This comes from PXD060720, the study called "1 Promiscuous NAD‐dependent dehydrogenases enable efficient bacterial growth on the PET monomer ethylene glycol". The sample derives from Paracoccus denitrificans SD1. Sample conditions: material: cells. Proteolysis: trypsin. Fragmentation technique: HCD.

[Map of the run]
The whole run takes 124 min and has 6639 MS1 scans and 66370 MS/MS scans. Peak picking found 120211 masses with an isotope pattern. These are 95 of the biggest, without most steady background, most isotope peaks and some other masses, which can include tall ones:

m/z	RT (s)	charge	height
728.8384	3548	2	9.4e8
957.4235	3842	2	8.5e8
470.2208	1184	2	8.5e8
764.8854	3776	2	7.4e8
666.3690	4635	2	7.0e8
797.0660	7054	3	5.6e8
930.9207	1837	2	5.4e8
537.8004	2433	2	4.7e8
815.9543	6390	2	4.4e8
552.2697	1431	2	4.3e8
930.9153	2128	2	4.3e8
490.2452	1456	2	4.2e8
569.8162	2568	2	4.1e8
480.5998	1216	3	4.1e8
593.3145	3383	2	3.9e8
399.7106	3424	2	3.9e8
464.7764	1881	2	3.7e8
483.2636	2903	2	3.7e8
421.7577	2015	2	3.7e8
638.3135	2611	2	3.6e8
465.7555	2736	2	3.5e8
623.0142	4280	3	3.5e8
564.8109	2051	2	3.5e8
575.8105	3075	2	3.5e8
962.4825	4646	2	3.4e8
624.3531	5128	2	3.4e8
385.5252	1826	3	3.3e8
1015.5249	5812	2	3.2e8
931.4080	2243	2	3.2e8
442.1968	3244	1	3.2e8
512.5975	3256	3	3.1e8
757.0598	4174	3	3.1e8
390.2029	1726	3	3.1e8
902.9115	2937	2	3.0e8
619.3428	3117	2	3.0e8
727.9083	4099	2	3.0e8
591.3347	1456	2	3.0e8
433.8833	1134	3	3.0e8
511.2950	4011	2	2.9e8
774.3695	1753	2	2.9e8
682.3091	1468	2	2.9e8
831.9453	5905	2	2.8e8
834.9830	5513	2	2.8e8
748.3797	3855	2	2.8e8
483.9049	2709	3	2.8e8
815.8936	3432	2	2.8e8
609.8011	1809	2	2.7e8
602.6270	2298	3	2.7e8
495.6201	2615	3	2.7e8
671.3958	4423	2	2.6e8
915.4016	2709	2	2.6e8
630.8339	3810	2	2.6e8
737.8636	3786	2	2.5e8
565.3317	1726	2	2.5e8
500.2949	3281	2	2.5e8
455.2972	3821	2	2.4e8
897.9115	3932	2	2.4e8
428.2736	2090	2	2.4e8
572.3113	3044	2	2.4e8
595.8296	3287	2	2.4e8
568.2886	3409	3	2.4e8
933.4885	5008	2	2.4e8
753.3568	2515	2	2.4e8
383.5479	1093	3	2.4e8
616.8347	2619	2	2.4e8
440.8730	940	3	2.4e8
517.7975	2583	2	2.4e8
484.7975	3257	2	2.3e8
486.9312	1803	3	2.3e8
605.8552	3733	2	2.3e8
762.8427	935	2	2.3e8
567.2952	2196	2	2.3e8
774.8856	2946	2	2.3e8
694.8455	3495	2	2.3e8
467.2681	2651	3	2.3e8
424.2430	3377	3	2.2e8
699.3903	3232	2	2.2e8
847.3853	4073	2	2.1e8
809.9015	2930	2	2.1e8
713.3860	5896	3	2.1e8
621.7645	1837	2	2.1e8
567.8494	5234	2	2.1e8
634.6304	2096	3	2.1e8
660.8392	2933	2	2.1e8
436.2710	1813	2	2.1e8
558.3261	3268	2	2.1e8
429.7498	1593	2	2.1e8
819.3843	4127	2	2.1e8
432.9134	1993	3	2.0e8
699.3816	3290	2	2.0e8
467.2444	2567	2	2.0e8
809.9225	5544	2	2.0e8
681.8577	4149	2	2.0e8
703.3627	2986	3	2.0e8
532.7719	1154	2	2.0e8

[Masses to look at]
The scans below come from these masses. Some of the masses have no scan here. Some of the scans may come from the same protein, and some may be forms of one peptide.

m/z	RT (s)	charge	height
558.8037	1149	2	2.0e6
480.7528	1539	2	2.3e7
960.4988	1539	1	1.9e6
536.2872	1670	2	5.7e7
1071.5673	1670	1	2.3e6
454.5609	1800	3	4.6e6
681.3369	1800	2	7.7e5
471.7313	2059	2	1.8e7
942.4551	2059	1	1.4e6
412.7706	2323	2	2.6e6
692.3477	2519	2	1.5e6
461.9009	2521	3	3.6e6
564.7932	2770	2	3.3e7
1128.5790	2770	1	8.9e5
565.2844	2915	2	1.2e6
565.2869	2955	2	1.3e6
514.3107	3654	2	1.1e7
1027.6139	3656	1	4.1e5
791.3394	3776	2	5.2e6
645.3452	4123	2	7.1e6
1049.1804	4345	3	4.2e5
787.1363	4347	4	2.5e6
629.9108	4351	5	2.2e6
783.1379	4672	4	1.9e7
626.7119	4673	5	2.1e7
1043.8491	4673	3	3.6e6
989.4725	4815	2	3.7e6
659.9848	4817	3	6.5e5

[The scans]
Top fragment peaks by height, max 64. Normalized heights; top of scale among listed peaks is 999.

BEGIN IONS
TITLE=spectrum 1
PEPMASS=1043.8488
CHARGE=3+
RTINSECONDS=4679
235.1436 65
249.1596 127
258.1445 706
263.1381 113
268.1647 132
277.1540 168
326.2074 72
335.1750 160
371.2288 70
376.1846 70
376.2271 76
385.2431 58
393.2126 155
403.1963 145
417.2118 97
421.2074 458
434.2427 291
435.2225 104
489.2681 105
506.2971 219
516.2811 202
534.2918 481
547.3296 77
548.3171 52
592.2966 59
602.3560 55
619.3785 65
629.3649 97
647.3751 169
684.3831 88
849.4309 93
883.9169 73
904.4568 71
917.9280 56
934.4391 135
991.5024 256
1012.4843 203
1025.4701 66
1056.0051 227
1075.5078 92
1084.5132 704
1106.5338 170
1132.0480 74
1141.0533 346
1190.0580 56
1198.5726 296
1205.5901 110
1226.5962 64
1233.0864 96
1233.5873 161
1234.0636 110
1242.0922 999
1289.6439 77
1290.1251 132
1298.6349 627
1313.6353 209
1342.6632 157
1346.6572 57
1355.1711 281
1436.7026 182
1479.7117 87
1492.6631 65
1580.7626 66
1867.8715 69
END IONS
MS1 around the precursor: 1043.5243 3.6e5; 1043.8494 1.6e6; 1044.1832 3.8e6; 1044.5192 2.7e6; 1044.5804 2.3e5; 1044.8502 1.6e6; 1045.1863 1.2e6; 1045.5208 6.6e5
Peak labels: 335.1750: y3; 434.2427: y4; 547.3296: y5; 684.3831: y6; 991.5024: y9; 1106.5338: y10; 1205.5901: y11; 1342.6632: y12; 1479.7117: y13; 1580.7626: y14; 883.9169: y16 2+; 1867.8715: y17; 934.4391: y17 2+; 1012.4843: y19 2+; 1056.0051: y20 2+; 1084.5132: y21 2+; 1141.0533: y22 2+; 1198.5726: y23 2+; 1242.0922: y24 2+; 1298.6349: y25 2+; 1355.1711: y26 2+; 1436.7026: y27 2+; 258.1445: b3; 421.2074: b4; 534.2918: b5; 647.3751: b6; 849.4309: b8; 417.2118: y4-NH3; 1075.5078: y21-H2O 2+; 1132.0480: y22-H2O 2+; 1190.0580: y23-NH3 2+; 1233.0864: y24-H2O 2+; 1290.1251: y25-NH3 2+; 1346.6572: y26-NH3 2+; 403.1963: b4-H2O; 516.2811: b5-H2O; 629.3649: b6-H2O; 393.2126: a4; 506.2971: a5; 619.3785: a6; 235.1436: int VY-CO; 249.1596: int YL-CO; 263.1381: int VY; 277.1540: int YL; 1233.5873: y24-H2O 2+ isotope
Candidates, best first:
#1 SAVYLLSDLGSGVTGETHHVDSGYHIVGMK [99%]
Source protein: Enoyl-[acyl-carrier-protein] reductase [NADH] (Pden_0857, A1B0C5)

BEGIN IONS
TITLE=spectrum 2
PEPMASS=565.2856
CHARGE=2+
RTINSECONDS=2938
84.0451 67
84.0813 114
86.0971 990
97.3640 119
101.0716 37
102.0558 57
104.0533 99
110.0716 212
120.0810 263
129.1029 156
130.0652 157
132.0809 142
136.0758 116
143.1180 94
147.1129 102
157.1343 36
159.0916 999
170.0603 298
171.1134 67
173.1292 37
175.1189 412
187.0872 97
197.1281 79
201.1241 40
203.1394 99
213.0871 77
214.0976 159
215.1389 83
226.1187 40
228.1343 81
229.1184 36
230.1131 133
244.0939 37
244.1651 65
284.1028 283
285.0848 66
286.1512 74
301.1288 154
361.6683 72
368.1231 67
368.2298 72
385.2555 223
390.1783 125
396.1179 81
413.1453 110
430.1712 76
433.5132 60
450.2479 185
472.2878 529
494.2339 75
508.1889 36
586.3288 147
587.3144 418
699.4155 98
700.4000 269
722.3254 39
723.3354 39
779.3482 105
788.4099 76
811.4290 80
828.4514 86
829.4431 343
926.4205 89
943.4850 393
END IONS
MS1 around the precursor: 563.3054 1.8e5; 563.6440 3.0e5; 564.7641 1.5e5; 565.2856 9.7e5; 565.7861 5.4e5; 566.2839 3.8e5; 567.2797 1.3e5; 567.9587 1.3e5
Peak labels: 175.1189: y1; 385.2555: y3; 472.2878: y4; 587.3144: y5; 700.4000: y6; 829.4431: y7; 943.4850: y8; 301.1288: b2; 430.1712: b3; 368.2298: y3-NH3; 228.1343: y4-NH3 2+; 811.4290: y7-H2O; 284.1028: b2-NH3; 413.1453: b3-NH3; 201.1241: int LN(deam)-CO; 229.1184: int LN(deam); 244.0939: int NE; 84.0451: imm. E-H2O; 86.0971: imm. L/I; 102.0558: imm. E; 159.0916: imm. W
Candidates, best first:
#1 WNELN(deam)SPLR [99%]
Source protein: Enoyl-[acyl-carrier-protein] reductase [NADH] (Pden_0857, A1B0C5)

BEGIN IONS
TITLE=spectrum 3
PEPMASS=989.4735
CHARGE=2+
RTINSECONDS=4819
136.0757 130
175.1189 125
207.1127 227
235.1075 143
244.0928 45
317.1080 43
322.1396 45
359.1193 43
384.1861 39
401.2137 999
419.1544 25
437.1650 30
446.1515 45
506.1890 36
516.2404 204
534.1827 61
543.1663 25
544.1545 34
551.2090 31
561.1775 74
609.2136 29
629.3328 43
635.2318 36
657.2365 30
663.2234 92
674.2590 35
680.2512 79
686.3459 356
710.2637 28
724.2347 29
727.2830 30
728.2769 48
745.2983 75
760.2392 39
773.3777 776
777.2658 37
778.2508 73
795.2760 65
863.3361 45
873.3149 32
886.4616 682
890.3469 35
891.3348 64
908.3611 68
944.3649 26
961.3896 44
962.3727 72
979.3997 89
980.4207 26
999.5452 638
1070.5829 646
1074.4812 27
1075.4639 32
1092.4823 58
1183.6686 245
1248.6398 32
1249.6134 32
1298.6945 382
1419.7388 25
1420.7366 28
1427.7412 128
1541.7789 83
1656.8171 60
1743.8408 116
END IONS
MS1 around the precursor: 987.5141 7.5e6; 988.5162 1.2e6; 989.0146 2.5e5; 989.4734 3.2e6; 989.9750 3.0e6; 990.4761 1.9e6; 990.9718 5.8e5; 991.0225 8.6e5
Peak labels: 175.1189: y1; 401.2137: y3; 516.2404: y4; 686.3459: y6; 773.3777: y7; 886.4616: y8; 999.5452: y9; 1070.5829: y10; 1183.6686: y11; 1298.6945: y12; 1427.7412: y13; 1541.7789: y14; 1656.8171: y15; 1743.8408: y16; 235.1075: b2; 322.1396: b3; 437.1650: b4; 551.2090: b5; 680.2512: b6; 795.2760: b7; 908.3611: b8; 979.3997: b9; 1092.4823: b10; 384.1861: y3-NH3; 419.1544: b4-H2O; 534.1827: b5-NH3; 663.2234: b6-NH3; 777.2658: b7-H2O; 778.2508: b7-NH3; 890.3469: b8-H2O; 891.3348: b8-NH3; 961.3896: b9-H2O; 962.3727: b9-NH3; 1074.4812: b10-H2O; 1075.4639: b10-NH3; 207.1127: a2; 244.0928: int NE; 317.1080: int SDN; 359.1193: int DNE; 446.1515: int SDNE; 136.0757: imm. Y
Candidates, best first:
#1 AYSDNEDLALLSGIDPER [99%]
Source protein: Amino acid/amide ABC transporter membrane protein 1, HAAT family (Pden_3929, A1B901)

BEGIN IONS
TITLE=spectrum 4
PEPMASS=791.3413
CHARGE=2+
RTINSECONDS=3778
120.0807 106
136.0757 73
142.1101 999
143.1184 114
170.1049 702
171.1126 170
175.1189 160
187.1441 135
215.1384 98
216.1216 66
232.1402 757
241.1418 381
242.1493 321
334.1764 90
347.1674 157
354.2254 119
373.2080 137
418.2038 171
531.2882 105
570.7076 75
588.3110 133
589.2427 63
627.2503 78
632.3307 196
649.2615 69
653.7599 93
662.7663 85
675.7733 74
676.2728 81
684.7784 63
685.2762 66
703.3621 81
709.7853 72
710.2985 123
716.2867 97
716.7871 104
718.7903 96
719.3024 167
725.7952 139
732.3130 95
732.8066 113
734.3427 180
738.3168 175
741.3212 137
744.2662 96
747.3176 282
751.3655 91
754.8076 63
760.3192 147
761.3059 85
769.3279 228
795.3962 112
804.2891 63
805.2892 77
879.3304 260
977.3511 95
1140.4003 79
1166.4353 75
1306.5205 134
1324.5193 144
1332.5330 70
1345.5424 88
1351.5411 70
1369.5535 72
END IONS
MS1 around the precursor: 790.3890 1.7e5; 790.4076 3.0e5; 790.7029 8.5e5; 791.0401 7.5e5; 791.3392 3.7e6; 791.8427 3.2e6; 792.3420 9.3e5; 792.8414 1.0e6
Peak labels: none made
Candidates, best first: no reliable match

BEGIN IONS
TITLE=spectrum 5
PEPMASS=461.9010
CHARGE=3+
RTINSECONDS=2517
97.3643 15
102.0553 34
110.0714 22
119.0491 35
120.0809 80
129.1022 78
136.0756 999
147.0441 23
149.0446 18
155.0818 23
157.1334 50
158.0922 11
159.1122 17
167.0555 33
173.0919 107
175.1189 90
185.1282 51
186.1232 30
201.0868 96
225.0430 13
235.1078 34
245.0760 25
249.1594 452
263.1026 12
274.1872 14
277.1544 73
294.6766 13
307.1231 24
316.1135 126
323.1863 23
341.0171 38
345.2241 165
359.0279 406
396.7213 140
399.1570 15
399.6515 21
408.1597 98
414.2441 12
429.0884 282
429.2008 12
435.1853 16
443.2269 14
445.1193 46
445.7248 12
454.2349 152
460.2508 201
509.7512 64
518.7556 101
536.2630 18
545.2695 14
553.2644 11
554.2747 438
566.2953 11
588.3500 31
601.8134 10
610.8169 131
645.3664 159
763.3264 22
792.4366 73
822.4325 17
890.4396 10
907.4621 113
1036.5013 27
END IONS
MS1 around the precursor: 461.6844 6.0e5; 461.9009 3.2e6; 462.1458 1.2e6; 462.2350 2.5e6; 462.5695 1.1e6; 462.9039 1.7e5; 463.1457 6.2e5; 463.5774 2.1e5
Peak labels: 175.1189: y1; 345.2241: y3; 460.2508: y4; 588.3500: y5; 294.6766: y5 2+; 645.3664: y6; 323.1863: y6 2+; 792.4366: y7; 396.7213: y7 2+; 907.4621: y8; 454.2349: y8 2+; 1036.5013: y9; 518.7556: y9 2+; 554.2747: y10 2+; 610.8169: y11 2+; 277.1544: b2; 158.0922: y1-NH3; 443.2269: y4-NH3; 890.4396: y8-NH3; 445.7248: y8-NH3 2+; 509.7512: y9-H2O 2+; 545.2695: y10-H2O 2+; 601.8134: y11-H2O 2+; 249.1594: a2; 157.1334: int LA-CO; 173.0919: int AE-CO; 185.1282: int LA; 186.1232: int GK; 201.0868: int AE; 235.1078: int DF-CO; 245.0760: int ED; 263.1026: int DF; 316.1135: int AED; 429.2008: int LAED; 102.0553: imm. E; 120.0809: imm. F; 136.0756: imm. Y
Candidates, best first:
#1 YLAEDFGKDGIR [99%]
Source protein: Enoyl-[acyl-carrier-protein] reductase [NADH] (Pden_0857, A1B0C5)

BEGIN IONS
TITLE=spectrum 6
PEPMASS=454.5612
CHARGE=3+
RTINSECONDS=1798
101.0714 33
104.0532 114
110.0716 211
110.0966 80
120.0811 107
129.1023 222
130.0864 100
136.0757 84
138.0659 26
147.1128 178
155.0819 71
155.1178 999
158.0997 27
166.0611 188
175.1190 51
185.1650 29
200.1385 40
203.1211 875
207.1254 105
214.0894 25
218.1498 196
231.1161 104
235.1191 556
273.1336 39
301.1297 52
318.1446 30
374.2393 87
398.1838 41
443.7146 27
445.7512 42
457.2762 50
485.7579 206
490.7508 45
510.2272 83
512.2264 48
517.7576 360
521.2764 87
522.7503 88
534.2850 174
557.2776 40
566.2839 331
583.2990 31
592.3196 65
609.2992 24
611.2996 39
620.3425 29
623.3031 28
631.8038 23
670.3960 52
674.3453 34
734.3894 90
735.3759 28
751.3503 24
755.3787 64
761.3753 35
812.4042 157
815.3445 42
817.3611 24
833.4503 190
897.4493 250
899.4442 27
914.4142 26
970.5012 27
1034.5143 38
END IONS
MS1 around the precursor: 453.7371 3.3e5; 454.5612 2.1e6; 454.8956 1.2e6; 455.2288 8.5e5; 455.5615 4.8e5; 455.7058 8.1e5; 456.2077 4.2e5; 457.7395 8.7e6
Peak labels: 147.1128: y1; 218.1498: y2; 374.2393: y4; 521.2764: y5; 620.3425: y6; 734.3894: y7; 897.4493: y8; 1034.5143: y9; 517.7576: y9 2+; 566.2839: y10 2+; 631.8038: y11 2+; 231.1161: b2; 129.1023: y1-H2O; 130.0864: y1-NH3; 200.1385: y2-H2O; 457.2762: y5-CH4SO; 833.4503: y8-CH4SO; 485.7579: y9-CH4SO 2+; 534.2850: y10-CH4SO 2+; 203.1211: a2; 207.1254: int PH-CO; 235.1191: int PH; 273.1336: int HY-CO; 301.1297: int HY; 398.1838: int PHY; 512.2264: int PHYN; 104.0532: imm. M; 110.0716: imm. H; 136.0757: imm. Y
Candidates, best first:
#1 VMPHYNVM(ox)GVAK [99%]
Source protein: Enoyl-[acyl-carrier-protein] reductase [NADH] (Pden_0857, A1B0C5)

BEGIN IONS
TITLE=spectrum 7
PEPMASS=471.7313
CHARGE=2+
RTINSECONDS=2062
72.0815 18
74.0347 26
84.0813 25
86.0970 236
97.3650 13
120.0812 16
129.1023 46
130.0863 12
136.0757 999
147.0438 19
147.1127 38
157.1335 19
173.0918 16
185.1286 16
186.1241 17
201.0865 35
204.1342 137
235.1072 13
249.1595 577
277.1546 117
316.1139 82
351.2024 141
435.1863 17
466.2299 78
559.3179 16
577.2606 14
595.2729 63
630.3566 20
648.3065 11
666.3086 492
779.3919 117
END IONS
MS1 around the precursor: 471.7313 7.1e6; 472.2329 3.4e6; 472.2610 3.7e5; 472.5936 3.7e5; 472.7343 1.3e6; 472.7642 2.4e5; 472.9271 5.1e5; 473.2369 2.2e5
Against scan 5, the neutral mass is about 441.23 Da lighter. Shared peaks include scan 5's b2. Moved by the same mass: that scan's y5 to 147.1127 (y1 here), y6 to 204.1342 (y2 here), y7 to 351.2024 (y3 here), y8 to 466.2299 (y4 here), y9 to 595.2729 (y5 here).
Peak labels: 147.1127: y1; 204.1342: y2; 351.2024: y3; 466.2299: y4; 595.2729: y5; 666.3086: y6; 779.3919: y7; 277.1546: b2; 129.1023: y1-H2O; 130.0863: y1-NH3; 186.1241: y2-H2O; 577.2606: y5-H2O; 249.1595: a2; 157.1335: int LA-CO; 173.0918: int AE-CO; 185.1286: int LA; 201.0865: int AE; 316.1139: int AED; 84.0813: imm. K-NH3; 86.0970: imm. L/I; 120.0812: imm. F; 136.0757: imm. Y
Candidates, best first:
#1 YLAEDFGK [99%]
Source protein: Enoyl-[acyl-carrier-protein] reductase [NADH] (Pden_0857, A1B0C5)

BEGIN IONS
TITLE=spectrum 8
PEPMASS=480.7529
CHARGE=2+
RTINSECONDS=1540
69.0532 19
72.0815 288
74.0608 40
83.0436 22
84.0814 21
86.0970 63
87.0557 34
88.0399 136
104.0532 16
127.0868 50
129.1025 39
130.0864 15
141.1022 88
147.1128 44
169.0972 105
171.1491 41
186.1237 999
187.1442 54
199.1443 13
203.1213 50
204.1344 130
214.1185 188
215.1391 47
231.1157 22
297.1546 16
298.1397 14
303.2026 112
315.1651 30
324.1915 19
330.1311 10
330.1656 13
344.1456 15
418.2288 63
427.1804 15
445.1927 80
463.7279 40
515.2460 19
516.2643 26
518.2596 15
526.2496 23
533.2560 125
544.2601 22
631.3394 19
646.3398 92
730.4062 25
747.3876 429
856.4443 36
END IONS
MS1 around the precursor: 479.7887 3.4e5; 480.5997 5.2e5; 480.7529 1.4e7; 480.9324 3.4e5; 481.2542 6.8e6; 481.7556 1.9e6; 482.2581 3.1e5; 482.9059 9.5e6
Peak labels: 147.1128: y1; 204.1344: y2; 303.2026: y3; 418.2288: y4; 533.2560: y5; 646.3398: y6; 747.3876: y7; 214.1185: b2; 315.1651: b3; 129.1025: y1-H2O; 130.0864: y1-NH3; 515.2460: y5-H2O; 297.1546: b3-H2O; 298.1397: b3-NH3; 526.2496: b5-NH3; 87.0557: a1; 186.1237: a2; 187.1442: int TI-CO; 215.1391: int TI; 330.1311: int DDV; 330.1656: int TID; 344.1456: int IDD; 445.1927: int TIDD; 72.0815: imm. V; 74.0608: imm. T; 84.0814: imm. K-NH3; 86.0970: imm. L/I; 88.0399: imm. D
Candidates, best first:
#1 NVTIDDVGK [99%]
Source protein: Enoyl-[acyl-carrier-protein] reductase [NADH] (Pden_0857, A1B0C5)

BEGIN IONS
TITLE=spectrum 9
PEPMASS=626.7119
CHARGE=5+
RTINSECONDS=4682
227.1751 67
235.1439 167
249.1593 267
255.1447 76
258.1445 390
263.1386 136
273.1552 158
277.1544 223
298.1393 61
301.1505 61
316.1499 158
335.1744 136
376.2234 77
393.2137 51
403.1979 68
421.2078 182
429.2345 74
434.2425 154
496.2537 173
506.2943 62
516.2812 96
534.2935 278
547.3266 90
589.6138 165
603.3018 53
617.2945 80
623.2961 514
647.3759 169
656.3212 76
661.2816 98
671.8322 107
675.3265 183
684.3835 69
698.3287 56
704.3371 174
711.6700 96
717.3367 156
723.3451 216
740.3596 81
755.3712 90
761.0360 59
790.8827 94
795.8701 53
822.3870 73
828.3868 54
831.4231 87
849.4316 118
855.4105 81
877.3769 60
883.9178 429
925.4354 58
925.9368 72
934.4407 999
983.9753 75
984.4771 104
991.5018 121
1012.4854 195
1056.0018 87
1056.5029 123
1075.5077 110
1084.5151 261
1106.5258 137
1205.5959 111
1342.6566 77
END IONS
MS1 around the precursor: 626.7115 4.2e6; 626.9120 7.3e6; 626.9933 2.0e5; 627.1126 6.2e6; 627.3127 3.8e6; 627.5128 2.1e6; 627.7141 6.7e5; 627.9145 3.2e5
Same neutral mass as scan 1, in a different charge state and at about the same time. Shared peaks include that scan's y10, y11, y12, y16 2+, y17 2+, y19 2+, y20 2+ and y21 2+.
Peak labels: 335.1744: y3; 434.2425: y4; 547.3266: y5; 684.3835: y6; 991.5018: y9; 496.2537: y9 2+; 1106.5258: y10; 1205.5959: y11; 603.3018: y11 2+; 1342.6566: y12; 671.8322: y12 2+; 740.3596: y13 2+; 790.8827: y14 2+; 855.4105: y15 2+; 883.9178: y16 2+; 589.6138: y16 3+; 934.4407: y17 2+; 623.2961: y17 3+; 983.9753: y18 2+; 656.3212: y18 3+; 1012.4854: y19 2+; 675.3265: y19 3+; 1056.0018: y20 2+; 704.3371: y20 3+; 1084.5151: y21 2+; 723.3451: y21 3+; 761.0360: y22 3+; 828.3868: y24 3+; 258.1445: b3; 421.2078: b4; 534.2935: b5; 647.3759: b6; 849.4316: b8; 925.4354: y17-H2O 2+; 1075.5077: y21-H2O 2+; 403.1979: b4-H2O; 516.2812: b5-H2O; 831.4231: b8-H2O; 393.2137: a4; 506.2943: a5; 227.1751: int LL; 235.1439: int VY-CO; 249.1593: int YL-CO; 263.1386: int VY; 277.1544: int YL; 298.1393: int LSD-H2O; 301.1505: int GSGV; 316.1499: int LSD; 376.2234: int VYL; 429.2345: int LLSD; 925.9368: y17-H2O 2+ isotope; 984.4771: y18 2+ isotope; 1056.5029: y20 2+ isotope
Candidates, best first:
#1 SAVYLLSDLGSGVTGETHHVDSGYHIVGMK [99%]
Source protein: Enoyl-[acyl-carrier-protein] reductase [NADH] (Pden_0857, A1B0C5)

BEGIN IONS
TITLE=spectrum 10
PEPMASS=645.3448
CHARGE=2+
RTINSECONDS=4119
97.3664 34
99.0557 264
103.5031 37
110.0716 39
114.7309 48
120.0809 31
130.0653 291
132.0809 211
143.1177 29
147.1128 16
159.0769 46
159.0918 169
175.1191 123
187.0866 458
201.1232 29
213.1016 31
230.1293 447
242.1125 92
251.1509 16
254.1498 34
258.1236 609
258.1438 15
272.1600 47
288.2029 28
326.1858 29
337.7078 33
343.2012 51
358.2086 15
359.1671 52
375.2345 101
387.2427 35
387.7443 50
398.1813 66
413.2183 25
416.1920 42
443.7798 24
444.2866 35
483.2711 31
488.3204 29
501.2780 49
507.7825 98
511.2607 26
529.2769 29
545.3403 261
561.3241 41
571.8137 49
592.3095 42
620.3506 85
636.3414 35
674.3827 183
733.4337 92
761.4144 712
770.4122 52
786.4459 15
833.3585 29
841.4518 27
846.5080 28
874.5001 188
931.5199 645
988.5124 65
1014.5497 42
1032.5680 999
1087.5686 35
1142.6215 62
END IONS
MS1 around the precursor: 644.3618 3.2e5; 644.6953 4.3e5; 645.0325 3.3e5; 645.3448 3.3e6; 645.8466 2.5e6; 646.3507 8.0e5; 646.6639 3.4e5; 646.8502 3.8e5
Peak labels: 175.1191: y1; 288.2029: y2; 375.2345: y3; 488.3204: y4; 545.3403: y5; 674.3827: y6; 761.4144: y7; 874.5001: y8; 931.5199: y9; 1032.5680: y10; 258.1236: b2; 359.1671: b3; 416.1920: b4; 529.2769: b5; 358.2086: y3-NH3; 1014.5497: y10-H2O; 507.7825: y10-H2O 2+; 398.1813: b4-H2O; 511.2607: b5-H2O; 230.1293: a2; 501.2780: a5; 636.3414: p-H2O 2+; 159.0769: int TG; 201.1232: int LS; 254.1498: int TGL-H2O; 258.1438: int GLS; 272.1600: int TGL; 159.0918: imm. W
Candidates, best first:
#1 AWTGLSEGLSLR [99%]
Source protein: Amino acid/amide ABC transporter membrane protein 1, HAAT family (Pden_3929, A1B901)
Likely interfering peptide: LHAAGAVLIVSDLNQNAVK, charge 3, m/z 645.03; its peaks: 147.1128: y1; 251.1509: b2; 620.3506: b7; 733.4337: b8; 786.4459: y7; 1087.5686: y10

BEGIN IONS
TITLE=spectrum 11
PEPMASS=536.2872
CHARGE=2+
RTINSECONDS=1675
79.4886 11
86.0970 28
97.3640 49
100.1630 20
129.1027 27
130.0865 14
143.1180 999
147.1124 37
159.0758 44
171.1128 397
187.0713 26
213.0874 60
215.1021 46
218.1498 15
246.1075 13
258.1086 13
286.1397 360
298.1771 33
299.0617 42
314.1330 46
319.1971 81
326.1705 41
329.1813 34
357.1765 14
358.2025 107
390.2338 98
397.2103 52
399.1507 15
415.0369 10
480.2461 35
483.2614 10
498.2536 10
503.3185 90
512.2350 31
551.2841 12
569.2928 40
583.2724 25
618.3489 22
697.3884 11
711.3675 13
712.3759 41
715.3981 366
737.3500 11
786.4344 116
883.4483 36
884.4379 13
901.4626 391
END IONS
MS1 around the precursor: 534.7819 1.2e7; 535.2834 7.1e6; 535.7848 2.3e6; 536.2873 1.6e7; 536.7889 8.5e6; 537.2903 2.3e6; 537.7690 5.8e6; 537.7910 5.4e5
Peak labels: 147.1124: y1; 218.1498: y2; 319.1971: y3; 390.2338: y4; 503.3185: y5; 618.3489: y6; 715.3981: y7; 358.2025: y7 2+; 786.4344: y8; 901.4626: y9; 171.1128: b2; 286.1397: b3; 357.1765: b4; 129.1027: y1-H2O; 130.0865: y1-NH3; 697.3884: y7-H2O; 883.4483: y9-H2O; 884.4379: y9-NH3; 143.1180: a2; 329.1813: a4; 159.0758: int DA-CO; 187.0713: int DA; 213.0874: int PD; 215.1021: int VD; 326.1705: int PDI; 397.2103: int APDI; 399.1507: int DAPD; 498.2536: int PDIAT; 569.2928: int PDIATA; 86.0970: imm. L/I
Candidates, best first:
#1 AVDAPDIATAK [99%]
Source protein: Enoyl-[acyl-carrier-protein] reductase [NADH] (Pden_0857, A1B0C5)

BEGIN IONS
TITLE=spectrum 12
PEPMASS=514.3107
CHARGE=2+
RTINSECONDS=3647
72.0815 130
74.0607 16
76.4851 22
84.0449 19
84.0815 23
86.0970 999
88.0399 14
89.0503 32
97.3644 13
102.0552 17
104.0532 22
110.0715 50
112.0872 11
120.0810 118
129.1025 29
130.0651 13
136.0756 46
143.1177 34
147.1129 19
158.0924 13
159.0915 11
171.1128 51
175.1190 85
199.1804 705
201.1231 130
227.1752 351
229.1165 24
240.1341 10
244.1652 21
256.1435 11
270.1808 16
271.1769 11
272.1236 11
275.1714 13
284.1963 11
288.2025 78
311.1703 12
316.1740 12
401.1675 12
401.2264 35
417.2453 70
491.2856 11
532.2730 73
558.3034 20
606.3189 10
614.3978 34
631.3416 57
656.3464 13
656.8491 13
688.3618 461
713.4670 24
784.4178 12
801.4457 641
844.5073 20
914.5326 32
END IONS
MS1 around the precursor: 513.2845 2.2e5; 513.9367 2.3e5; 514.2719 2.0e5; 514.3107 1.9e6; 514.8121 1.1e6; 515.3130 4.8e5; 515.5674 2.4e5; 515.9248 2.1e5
Peak labels: 175.1190: y1; 288.2025: y2; 417.2453: y3; 532.2730: y4; 631.3416: y5; 316.1740: y5 2+; 688.3618: y6; 801.4457: y7; 401.2264: y7 2+; 914.5326: y8; 227.1752: b2; 158.0924: y1-NH3; 271.1769: y2-NH3; 784.4178: y7-NH3; 199.1804: a2; 143.1177: int IG-CO; 171.1128: int IG; 270.1808: int IGV; 272.1236: int GVD; 284.1963: int IIG; 401.1675: int GVDE; 72.0815: imm. V; 84.0449: imm. E-H2O; 86.0970: imm. L/I; 88.0399: imm. D; 102.0552: imm. E; 112.0872: imm. R-NH3
Candidates, best first:
#1 LIIGVDEIR [99%]
Source protein: Amino acid/amide ABC transporter membrane protein 1, HAAT family (Pden_3929, A1B901)

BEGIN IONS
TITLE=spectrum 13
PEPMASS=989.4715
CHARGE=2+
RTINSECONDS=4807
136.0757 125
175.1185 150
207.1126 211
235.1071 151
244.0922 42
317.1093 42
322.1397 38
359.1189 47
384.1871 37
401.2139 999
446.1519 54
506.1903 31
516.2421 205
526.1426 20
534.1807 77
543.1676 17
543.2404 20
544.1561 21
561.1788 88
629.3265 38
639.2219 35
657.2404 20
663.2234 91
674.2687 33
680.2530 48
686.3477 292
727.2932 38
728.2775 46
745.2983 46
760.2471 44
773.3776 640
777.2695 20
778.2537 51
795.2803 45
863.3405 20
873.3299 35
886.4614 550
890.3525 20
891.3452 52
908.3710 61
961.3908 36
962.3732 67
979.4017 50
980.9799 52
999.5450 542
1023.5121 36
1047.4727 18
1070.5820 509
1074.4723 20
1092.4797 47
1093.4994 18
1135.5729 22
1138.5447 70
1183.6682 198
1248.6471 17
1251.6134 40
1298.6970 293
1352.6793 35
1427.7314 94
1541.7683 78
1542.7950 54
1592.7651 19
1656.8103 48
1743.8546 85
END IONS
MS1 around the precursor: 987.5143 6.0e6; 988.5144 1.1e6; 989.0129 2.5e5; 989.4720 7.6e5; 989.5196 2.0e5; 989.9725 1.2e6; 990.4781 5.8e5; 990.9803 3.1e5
The same precursor as scan 3 and at about the same time. Shared peaks include scan 3's y9, y10, y11, y12, y13, y14, y15 and y16.
Peak labels: 175.1185: y1; 401.2139: y3; 516.2421: y4; 629.3265: y5; 686.3477: y6; 773.3776: y7; 886.4614: y8; 999.5450: y9; 1070.5820: y10; 1183.6682: y11; 1298.6970: y12; 1427.7314: y13; 1541.7683: y14; 1656.8103: y15; 1743.8546: y16; 235.1071: b2; 322.1397: b3; 680.2530: b6; 795.2803: b7; 908.3710: b8; 979.4017: b9; 1092.4797: b10; 384.1871: y3-NH3; 534.1807: b5-NH3; 663.2234: b6-NH3; 777.2695: b7-H2O; 778.2537: b7-NH3; 890.3525: b8-H2O; 891.3452: b8-NH3; 961.3908: b9-H2O; 962.3732: b9-NH3; 1074.4723: b10-H2O; 207.1126: a2; 244.0922: int NE; 317.1093: int SDN; 359.1189: int DNE; 446.1519: int SDNE; 136.0757: imm. Y
Candidates, best first:
#1 AYSDNEDLALLSGIDPER [99%]
Source protein: Amino acid/amide ABC transporter membrane protein 1, HAAT family (Pden_3929, A1B901)

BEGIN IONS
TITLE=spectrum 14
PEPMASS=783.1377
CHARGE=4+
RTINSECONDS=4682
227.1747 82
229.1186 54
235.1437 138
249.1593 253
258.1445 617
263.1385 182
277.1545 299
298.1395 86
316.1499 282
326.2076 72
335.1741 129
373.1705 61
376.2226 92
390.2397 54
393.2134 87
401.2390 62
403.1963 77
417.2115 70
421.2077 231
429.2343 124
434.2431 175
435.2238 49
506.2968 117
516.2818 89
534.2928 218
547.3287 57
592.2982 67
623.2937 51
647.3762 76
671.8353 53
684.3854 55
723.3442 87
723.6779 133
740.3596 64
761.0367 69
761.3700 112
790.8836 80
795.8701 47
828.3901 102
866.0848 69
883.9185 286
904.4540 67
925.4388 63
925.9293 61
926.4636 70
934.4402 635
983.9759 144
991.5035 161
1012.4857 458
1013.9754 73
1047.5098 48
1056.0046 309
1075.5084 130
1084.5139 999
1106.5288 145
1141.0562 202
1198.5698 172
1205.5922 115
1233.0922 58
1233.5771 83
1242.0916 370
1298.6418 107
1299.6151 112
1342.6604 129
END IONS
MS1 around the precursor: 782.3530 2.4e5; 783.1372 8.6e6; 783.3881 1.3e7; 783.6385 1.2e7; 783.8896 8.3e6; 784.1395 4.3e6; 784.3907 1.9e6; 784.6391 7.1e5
The same neutral mass as scan 9, in a different charge state and at about the same time. Recurring here: that scan's y17 3+, y18 2+, y19 2+, y20 2+, y21 2+, y21 3+, y22 3+ and y24 3+.
Peak labels: 335.1741: y3; 434.2431: y4; 547.3287: y5; 684.3854: y6; 991.5035: y9; 1106.5288: y10; 1205.5922: y11; 1342.6604: y12; 671.8353: y12 2+; 740.3596: y13 2+; 790.8836: y14 2+; 883.9185: y16 2+; 934.4402: y17 2+; 623.2937: y17 3+; 983.9759: y18 2+; 1012.4857: y19 2+; 1056.0046: y20 2+; 1084.5139: y21 2+; 723.3442: y21 3+; 1141.0562: y22 2+; 761.0367: y22 3+; 1198.5698: y23 2+; 1242.0916: y24 2+; 828.3901: y24 3+; 866.0848: y25 3+; 258.1445: b3; 421.2077: b4; 534.2928: b5; 647.3762: b6; 417.2115: y4-NH3; 925.4388: y17-H2O 2+; 925.9293: y17-NH3 2+; 1075.5084: y21-H2O 2+; 1233.5771: y24-NH3 2+; 403.1963: b4-H2O; 516.2818: b5-H2O; 393.2134: a4; 506.2968: a5; 227.1747: int LL; 229.1186: int DL; 235.1437: int VY-CO; 249.1593: int YL-CO; 263.1385: int VY; 277.1545: int YL; 298.1395: int LSD-H2O; 316.1499: int LSD; 373.1705: int SDLG; 376.2226: int VYL; 390.2397: int YLL; 429.2343: int LLSD; 723.6779: y21 3+ isotope; 761.3700: y22 3+ isotope
Candidates, best first:
#1 SAVYLLSDLGSGVTGETHHVDSGYHIVGMK [99%]
Source protein: Enoyl-[acyl-carrier-protein] reductase [NADH] (Pden_0857, A1B0C5)

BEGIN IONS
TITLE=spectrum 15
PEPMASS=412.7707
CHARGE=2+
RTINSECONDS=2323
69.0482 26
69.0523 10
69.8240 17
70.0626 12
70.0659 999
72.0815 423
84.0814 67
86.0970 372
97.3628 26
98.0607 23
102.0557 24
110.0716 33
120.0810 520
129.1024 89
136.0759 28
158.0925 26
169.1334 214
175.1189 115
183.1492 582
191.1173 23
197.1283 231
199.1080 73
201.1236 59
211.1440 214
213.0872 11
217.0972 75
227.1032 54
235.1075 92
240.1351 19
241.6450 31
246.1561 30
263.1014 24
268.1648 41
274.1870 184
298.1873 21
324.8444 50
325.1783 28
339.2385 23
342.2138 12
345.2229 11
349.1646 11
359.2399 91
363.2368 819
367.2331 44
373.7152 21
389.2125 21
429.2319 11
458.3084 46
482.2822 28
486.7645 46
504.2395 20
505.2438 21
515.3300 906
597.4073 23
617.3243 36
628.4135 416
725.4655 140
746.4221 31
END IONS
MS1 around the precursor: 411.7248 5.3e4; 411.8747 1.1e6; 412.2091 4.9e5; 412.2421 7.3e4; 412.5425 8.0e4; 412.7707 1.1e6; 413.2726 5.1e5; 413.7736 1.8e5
Peak labels: 175.1189: y1; 246.1561: y2; 359.2399: y3; 458.3084: y4; 515.3300: y5; 628.4135: y6; 725.4655: y7; 363.2368: y7 2+; 197.1283: b2; 367.2331: b4; 158.0925: y1-NH3; 342.2138: y3-NH3; 169.1334: a2; 339.2385: a4; 183.1492: int PI-CO; 211.1440: int PI; 268.1648: int PIG; 70.0659: imm. P; 72.0815: imm. V; 86.0970: imm. L/I
Candidates, best first:
#1 VPIGVIAR [90%]

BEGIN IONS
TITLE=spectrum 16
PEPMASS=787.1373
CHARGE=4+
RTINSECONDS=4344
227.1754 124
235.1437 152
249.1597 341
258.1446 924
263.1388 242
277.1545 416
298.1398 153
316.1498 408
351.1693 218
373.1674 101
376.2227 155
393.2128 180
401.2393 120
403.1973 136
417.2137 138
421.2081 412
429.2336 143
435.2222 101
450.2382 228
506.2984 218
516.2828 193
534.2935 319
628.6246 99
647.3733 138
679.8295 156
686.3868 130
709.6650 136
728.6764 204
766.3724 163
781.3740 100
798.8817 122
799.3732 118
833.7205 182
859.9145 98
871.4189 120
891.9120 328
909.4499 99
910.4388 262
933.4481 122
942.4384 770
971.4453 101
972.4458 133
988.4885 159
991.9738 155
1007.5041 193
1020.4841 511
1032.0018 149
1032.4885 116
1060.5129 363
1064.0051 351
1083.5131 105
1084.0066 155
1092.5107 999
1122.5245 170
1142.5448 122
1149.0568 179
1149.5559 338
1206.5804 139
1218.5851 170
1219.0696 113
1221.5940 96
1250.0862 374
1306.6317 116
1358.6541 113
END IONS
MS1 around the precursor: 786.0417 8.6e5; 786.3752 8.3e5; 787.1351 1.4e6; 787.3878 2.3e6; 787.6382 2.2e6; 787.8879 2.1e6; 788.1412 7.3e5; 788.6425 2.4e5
Relative to scan 1, the neutral mass is about 16.00 Da heavier. Shared peaks include scan 1's b3, b4, b5 and b6. Shifted by that mass: that scan's y3 to 351.1693, y4 to 450.2382, y9 to 1007.5041, y10 to 1122.5245, y11 to 1221.5940.
Peak labels: 351.1693: y3; 450.2382: y4; 1007.5041: y9; 1122.5245: y10; 1221.5940: y11; 1358.6541: y12; 679.8295: y12 2+; 798.8817: y14 2+; 891.9120: y16 2+; 942.4384: y17 2+; 628.6246: y17 3+; 991.9738: y18 2+; 1020.4841: y19 2+; 1064.0051: y20 2+; 709.6650: y20 3+; 1092.5107: y21 2+; 728.6764: y21 3+; 1149.0568: y22 2+; 766.3724: y22 3+; 1250.0862: y24 2+; 833.7205: y24 3+; 1306.6317: y25 2+; 871.4189: y25 3+; 258.1446: b3; 421.2081: b4; 534.2935: b5; 647.3733: b6; 859.9145: y16-CH4SO 2+; 910.4388: y17-CH4SO 2+; 988.4885: y19-CH4SO 2+; 1032.0018: y20-CH4SO 2+; 1060.5129: y21-CH4SO 2+; 1083.5131: y21-H2O 2+; 1084.0066: y21-NH3 2+; 403.1973: b4-H2O; 516.2828: b5-H2O; 393.2128: a4; 506.2984: a5; 227.1754: int LL; 235.1437: int VY-CO; 249.1597: int YL-CO; 263.1388: int VY; 277.1545: int YL; 298.1398: int LSD-H2O; 316.1498: int LSD; 376.2227: int VYL; 417.2137: int IVGM(ox); 429.2336: int LLSD; 1149.5559: y22 2+ isotope
Candidates, best first:
#1 SAVYLLSDLGSGVTGETHHVDSGYHIVGM(ox)K [99%]
Source protein: Enoyl-[acyl-carrier-protein] reductase [NADH] (Pden_0857, A1B0C5)

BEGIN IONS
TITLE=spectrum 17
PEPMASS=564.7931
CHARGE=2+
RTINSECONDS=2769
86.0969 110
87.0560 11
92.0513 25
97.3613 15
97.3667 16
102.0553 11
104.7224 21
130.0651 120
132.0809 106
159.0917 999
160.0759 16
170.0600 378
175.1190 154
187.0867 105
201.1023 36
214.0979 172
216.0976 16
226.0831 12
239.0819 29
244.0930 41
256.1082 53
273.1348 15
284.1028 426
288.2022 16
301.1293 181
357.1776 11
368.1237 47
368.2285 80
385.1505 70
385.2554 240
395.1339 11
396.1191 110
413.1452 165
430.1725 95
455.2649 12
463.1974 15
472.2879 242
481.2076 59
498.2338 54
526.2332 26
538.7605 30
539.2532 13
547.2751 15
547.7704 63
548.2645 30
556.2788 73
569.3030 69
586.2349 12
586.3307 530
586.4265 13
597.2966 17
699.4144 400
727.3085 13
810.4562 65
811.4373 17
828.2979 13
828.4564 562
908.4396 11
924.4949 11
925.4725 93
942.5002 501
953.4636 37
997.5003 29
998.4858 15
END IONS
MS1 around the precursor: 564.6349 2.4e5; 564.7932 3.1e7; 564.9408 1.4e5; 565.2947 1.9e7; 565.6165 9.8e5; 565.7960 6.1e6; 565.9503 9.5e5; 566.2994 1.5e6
Relative to scan 2, the neutral mass is about 0.99 Da lighter. The peaks in common include scan 2's b2, b3, y1, y3 and y4. Moved by the same mass: that scan's y5 to 586.3307, y6 to 699.4144, y7 to 828.4564, y8 to 942.5002.
Peak labels: 175.1190: y1; 288.2022: y2; 385.2554: y3; 472.2879: y4; 586.3307: y5; 699.4144: y6; 828.4564: y7; 942.5002: y8; 301.1293: b2; 430.1725: b3; 368.2285: y3-NH3; 455.2649: y4-NH3; 569.3030: y5-NH3; 811.4373: y7-NH3; 924.4949: y8-H2O; 925.4725: y8-NH3; 284.1028: b2-NH3; 413.1452: b3-NH3; 526.2332: b4-NH3; 727.3085: b6-NH3; 273.1348: a2; 556.2788: p-NH3 2+; 216.0976: int NE-CO; 226.0831: int NE-H2O; 244.0930: int NE; 357.1776: int NEL; 86.0969: imm. L/I; 87.0560: imm. N; 102.0553: imm. E; 159.0917: imm. W
Candidates, best first:
#1 WNELNSPLR [99%]
Source protein: Enoyl-[acyl-carrier-protein] reductase [NADH] (Pden_0857, A1B0C5)

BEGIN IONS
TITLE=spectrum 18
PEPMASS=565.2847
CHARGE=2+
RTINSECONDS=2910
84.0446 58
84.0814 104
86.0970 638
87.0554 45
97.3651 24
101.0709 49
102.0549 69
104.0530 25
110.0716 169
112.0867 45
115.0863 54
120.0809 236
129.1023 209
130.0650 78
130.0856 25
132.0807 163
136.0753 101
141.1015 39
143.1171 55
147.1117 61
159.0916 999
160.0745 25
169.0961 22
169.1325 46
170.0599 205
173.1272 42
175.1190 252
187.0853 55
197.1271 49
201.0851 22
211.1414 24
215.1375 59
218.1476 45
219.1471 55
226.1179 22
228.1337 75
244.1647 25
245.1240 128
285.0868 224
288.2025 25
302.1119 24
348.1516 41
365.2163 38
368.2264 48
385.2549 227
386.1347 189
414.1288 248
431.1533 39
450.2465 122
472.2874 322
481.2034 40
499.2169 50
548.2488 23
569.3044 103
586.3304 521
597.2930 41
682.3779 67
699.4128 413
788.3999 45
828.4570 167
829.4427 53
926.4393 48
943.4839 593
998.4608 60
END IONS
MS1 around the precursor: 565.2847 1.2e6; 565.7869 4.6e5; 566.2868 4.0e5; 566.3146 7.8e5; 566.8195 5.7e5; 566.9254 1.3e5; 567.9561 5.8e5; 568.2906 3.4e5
Same precursor as scan 2 and at about the same time. A modification may sit on another residue here, which would move the fragments between the two sites. Shared peaks include that scan's y1, y3, y4 and y8.
Peak labels: 175.1190: y1; 288.2025: y2; 385.2549: y3; 472.2874: y4; 586.3304: y5; 699.4128: y6; 828.4570: y7; 943.4839: y8; 302.1119: b2; 431.1533: b3; 368.2264: y3-NH3; 228.1337: y4-NH3 2+; 569.3044: y5-NH3; 285.0868: b2-NH3; 414.1288: b3-NH3; 84.0446: imm. E-H2O; 86.0970: imm. L/I; 87.0554: imm. N; 102.0549: imm. E; 112.0867: imm. R-NH3; 159.0916: imm. W
Candidates, best first:
#1 WN(deam)ELNSPLR [99%]
Source protein: Enoyl-[acyl-carrier-protein] reductase [NADH] (Pden_0857, A1B0C5)

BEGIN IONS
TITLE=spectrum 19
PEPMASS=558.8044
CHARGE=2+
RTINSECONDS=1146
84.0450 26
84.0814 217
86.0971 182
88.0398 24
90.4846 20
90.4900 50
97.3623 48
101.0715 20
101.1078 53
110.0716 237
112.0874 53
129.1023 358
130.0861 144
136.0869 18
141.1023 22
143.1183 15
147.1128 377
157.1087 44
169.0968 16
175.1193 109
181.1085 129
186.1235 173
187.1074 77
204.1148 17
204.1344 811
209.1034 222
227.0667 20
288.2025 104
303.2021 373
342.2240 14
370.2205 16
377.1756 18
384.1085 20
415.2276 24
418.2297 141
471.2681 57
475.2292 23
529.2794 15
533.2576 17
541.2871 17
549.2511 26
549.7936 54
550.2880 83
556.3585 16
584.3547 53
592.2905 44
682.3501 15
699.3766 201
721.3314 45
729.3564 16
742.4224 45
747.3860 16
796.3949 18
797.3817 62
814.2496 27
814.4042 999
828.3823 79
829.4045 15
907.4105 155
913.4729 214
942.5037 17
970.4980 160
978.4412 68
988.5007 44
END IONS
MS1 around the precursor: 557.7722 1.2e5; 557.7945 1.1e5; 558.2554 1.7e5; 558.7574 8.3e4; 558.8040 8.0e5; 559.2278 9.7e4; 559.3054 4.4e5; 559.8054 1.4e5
Compared with scan 8, this peptide measures about 156.10 Da heavier. Recurring here: that scan's y1, y2, y3, y4, y5 and y7. Moved by the same mass: scan 8's b2 to 370.2205 (b3 here), b3 to 471.2681 (b4 here).
Peak labels: 147.1128: y1; 204.1344: y2; 303.2021: y3; 418.2297: y4; 533.2576: y5; 747.3860: y7; 370.2205: b3; 471.2681: b4; 584.3547: b5; 699.3766: b6; 814.4042: b7; 913.4729: b8; 970.4980: b9; 129.1023: y1-H2O; 130.0861: y1-NH3; 186.1235: y2-H2O; 187.1074: y2-NH3; 682.3501: b6-NH3; 796.3949: b7-H2O; 797.3817: b7-NH3; 342.2240: a3; 556.3585: a5; 942.5037: a9; 549.7936: p-H2O 2+; 550.2880: p-NH3 2+; 84.0814: imm. K-NH3; 86.0971: imm. L/I; 88.0398: imm. D; 101.1078: imm. K; 112.0874: imm. R-NH3
Candidates, best first:
#1 RNVTIDDVGK [99%]
Source protein: Enoyl-[acyl-carrier-protein] reductase [NADH] (Pden_0857, A1B0C5)
Likely interfering peptide: HAWEANTMR, charge 2, m/z 558.26; its peaks: 175.1193: y1; 209.1034: b2; 592.2905: y5; 721.3314: y6; 907.4105: y7; 978.4412: y8

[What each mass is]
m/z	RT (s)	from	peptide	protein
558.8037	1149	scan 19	RNVTIDDVGK	Enoyl-[acyl-carrier-protein] reductase [NADH] (A1B0C5)
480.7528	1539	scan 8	NVTIDDVGK	Enoyl-[acyl-carrier-protein] reductase [NADH] (A1B0C5)
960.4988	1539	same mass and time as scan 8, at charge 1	NVTIDDVGK	Enoyl-[acyl-carrier-protein] reductase [NADH] (A1B0C5)
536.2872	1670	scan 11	AVDAPDIATAK	Enoyl-[acyl-carrier-protein] reductase [NADH] (A1B0C5)
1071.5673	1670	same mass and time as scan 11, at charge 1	AVDAPDIATAK	Enoyl-[acyl-carrier-protein] reductase [NADH] (A1B0C5)
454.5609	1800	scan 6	VMPHYNVM(ox)GVAK	Enoyl-[acyl-carrier-protein] reductase [NADH] (A1B0C5)
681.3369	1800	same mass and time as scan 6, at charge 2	VMPHYNVM(ox)GVAK	Enoyl-[acyl-carrier-protein] reductase [NADH] (A1B0C5)
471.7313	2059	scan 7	YLAEDFGK	Enoyl-[acyl-carrier-protein] reductase [NADH] (A1B0C5)
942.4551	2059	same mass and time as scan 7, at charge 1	YLAEDFGK	Enoyl-[acyl-carrier-protein] reductase [NADH] (A1B0C5)
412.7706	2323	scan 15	VPIGVIAR	-
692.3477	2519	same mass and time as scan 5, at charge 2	YLAEDFGKDGIR	Enoyl-[acyl-carrier-protein] reductase [NADH] (A1B0C5)
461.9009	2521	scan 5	YLAEDFGKDGIR	Enoyl-[acyl-carrier-protein] reductase [NADH] (A1B0C5)
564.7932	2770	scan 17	WNELNSPLR	Enoyl-[acyl-carrier-protein] reductase [NADH] (A1B0C5)
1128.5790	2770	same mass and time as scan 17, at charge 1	WNELNSPLR	Enoyl-[acyl-carrier-protein] reductase [NADH] (A1B0C5)
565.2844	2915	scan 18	WN(deam)ELNSPLR	Enoyl-[acyl-carrier-protein] reductase [NADH] (A1B0C5)
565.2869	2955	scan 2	WNELN(deam)SPLR	Enoyl-[acyl-carrier-protein] reductase [NADH] (A1B0C5)
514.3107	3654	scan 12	LIIGVDEIR	Amino acid/amide ABC transporter membrane protein 1, HAAT family (A1B901)
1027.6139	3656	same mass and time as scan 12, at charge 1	LIIGVDEIR	Amino acid/amide ABC transporter membrane protein 1, HAAT family (A1B901)
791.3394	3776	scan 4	unknown	-
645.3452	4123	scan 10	AWTGLSEGLSLR	Amino acid/amide ABC transporter membrane protein 1, HAAT family (A1B901)
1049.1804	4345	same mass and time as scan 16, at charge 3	SAVYLLSDLGSGVTGETHHVDSGYHIVGM(ox)K	Enoyl-[acyl-carrier-protein] reductase [NADH] (A1B0C5)
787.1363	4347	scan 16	SAVYLLSDLGSGVTGETHHVDSGYHIVGM(ox)K	Enoyl-[acyl-carrier-protein] reductase [NADH] (A1B0C5)
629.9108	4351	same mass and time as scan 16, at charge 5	SAVYLLSDLGSGVTGETHHVDSGYHIVGM(ox)K	Enoyl-[acyl-carrier-protein] reductase [NADH] (A1B0C5)
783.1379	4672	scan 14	SAVYLLSDLGSGVTGETHHVDSGYHIVGMK	Enoyl-[acyl-carrier-protein] reductase [NADH] (A1B0C5)
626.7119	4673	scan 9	SAVYLLSDLGSGVTGETHHVDSGYHIVGMK	Enoyl-[acyl-carrier-protein] reductase [NADH] (A1B0C5)
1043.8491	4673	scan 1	SAVYLLSDLGSGVTGETHHVDSGYHIVGMK	Enoyl-[acyl-carrier-protein] reductase [NADH] (A1B0C5)
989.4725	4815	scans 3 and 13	AYSDNEDLALLSGIDPER	Amino acid/amide ABC transporter membrane protein 1, HAAT family (A1B901)
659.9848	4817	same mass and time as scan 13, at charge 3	AYSDNEDLALLSGIDPER	Amino acid/amide ABC transporter membrane protein 1, HAAT family (A1B901)

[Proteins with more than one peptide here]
- Scans 1, 2, 5, 6, 7, 8, 9, 11, 14, 16, 17, 18 and 19: 8 peptides of Enoyl-[acyl-carrier-protein] reductase [NADH] (Pden_0857, A1B0C5). These scans cover residues 157-168, 177-188 and 214-273 of its 275 residues.
- Scans 3, 10, 12 and 13: 3 peptides of Amino acid/amide ABC transporter membrane protein 1, HAAT family (Pden_3929, A1B901). These scans cover residues 130-138, 154-165 and 197-214 of its 333 residues.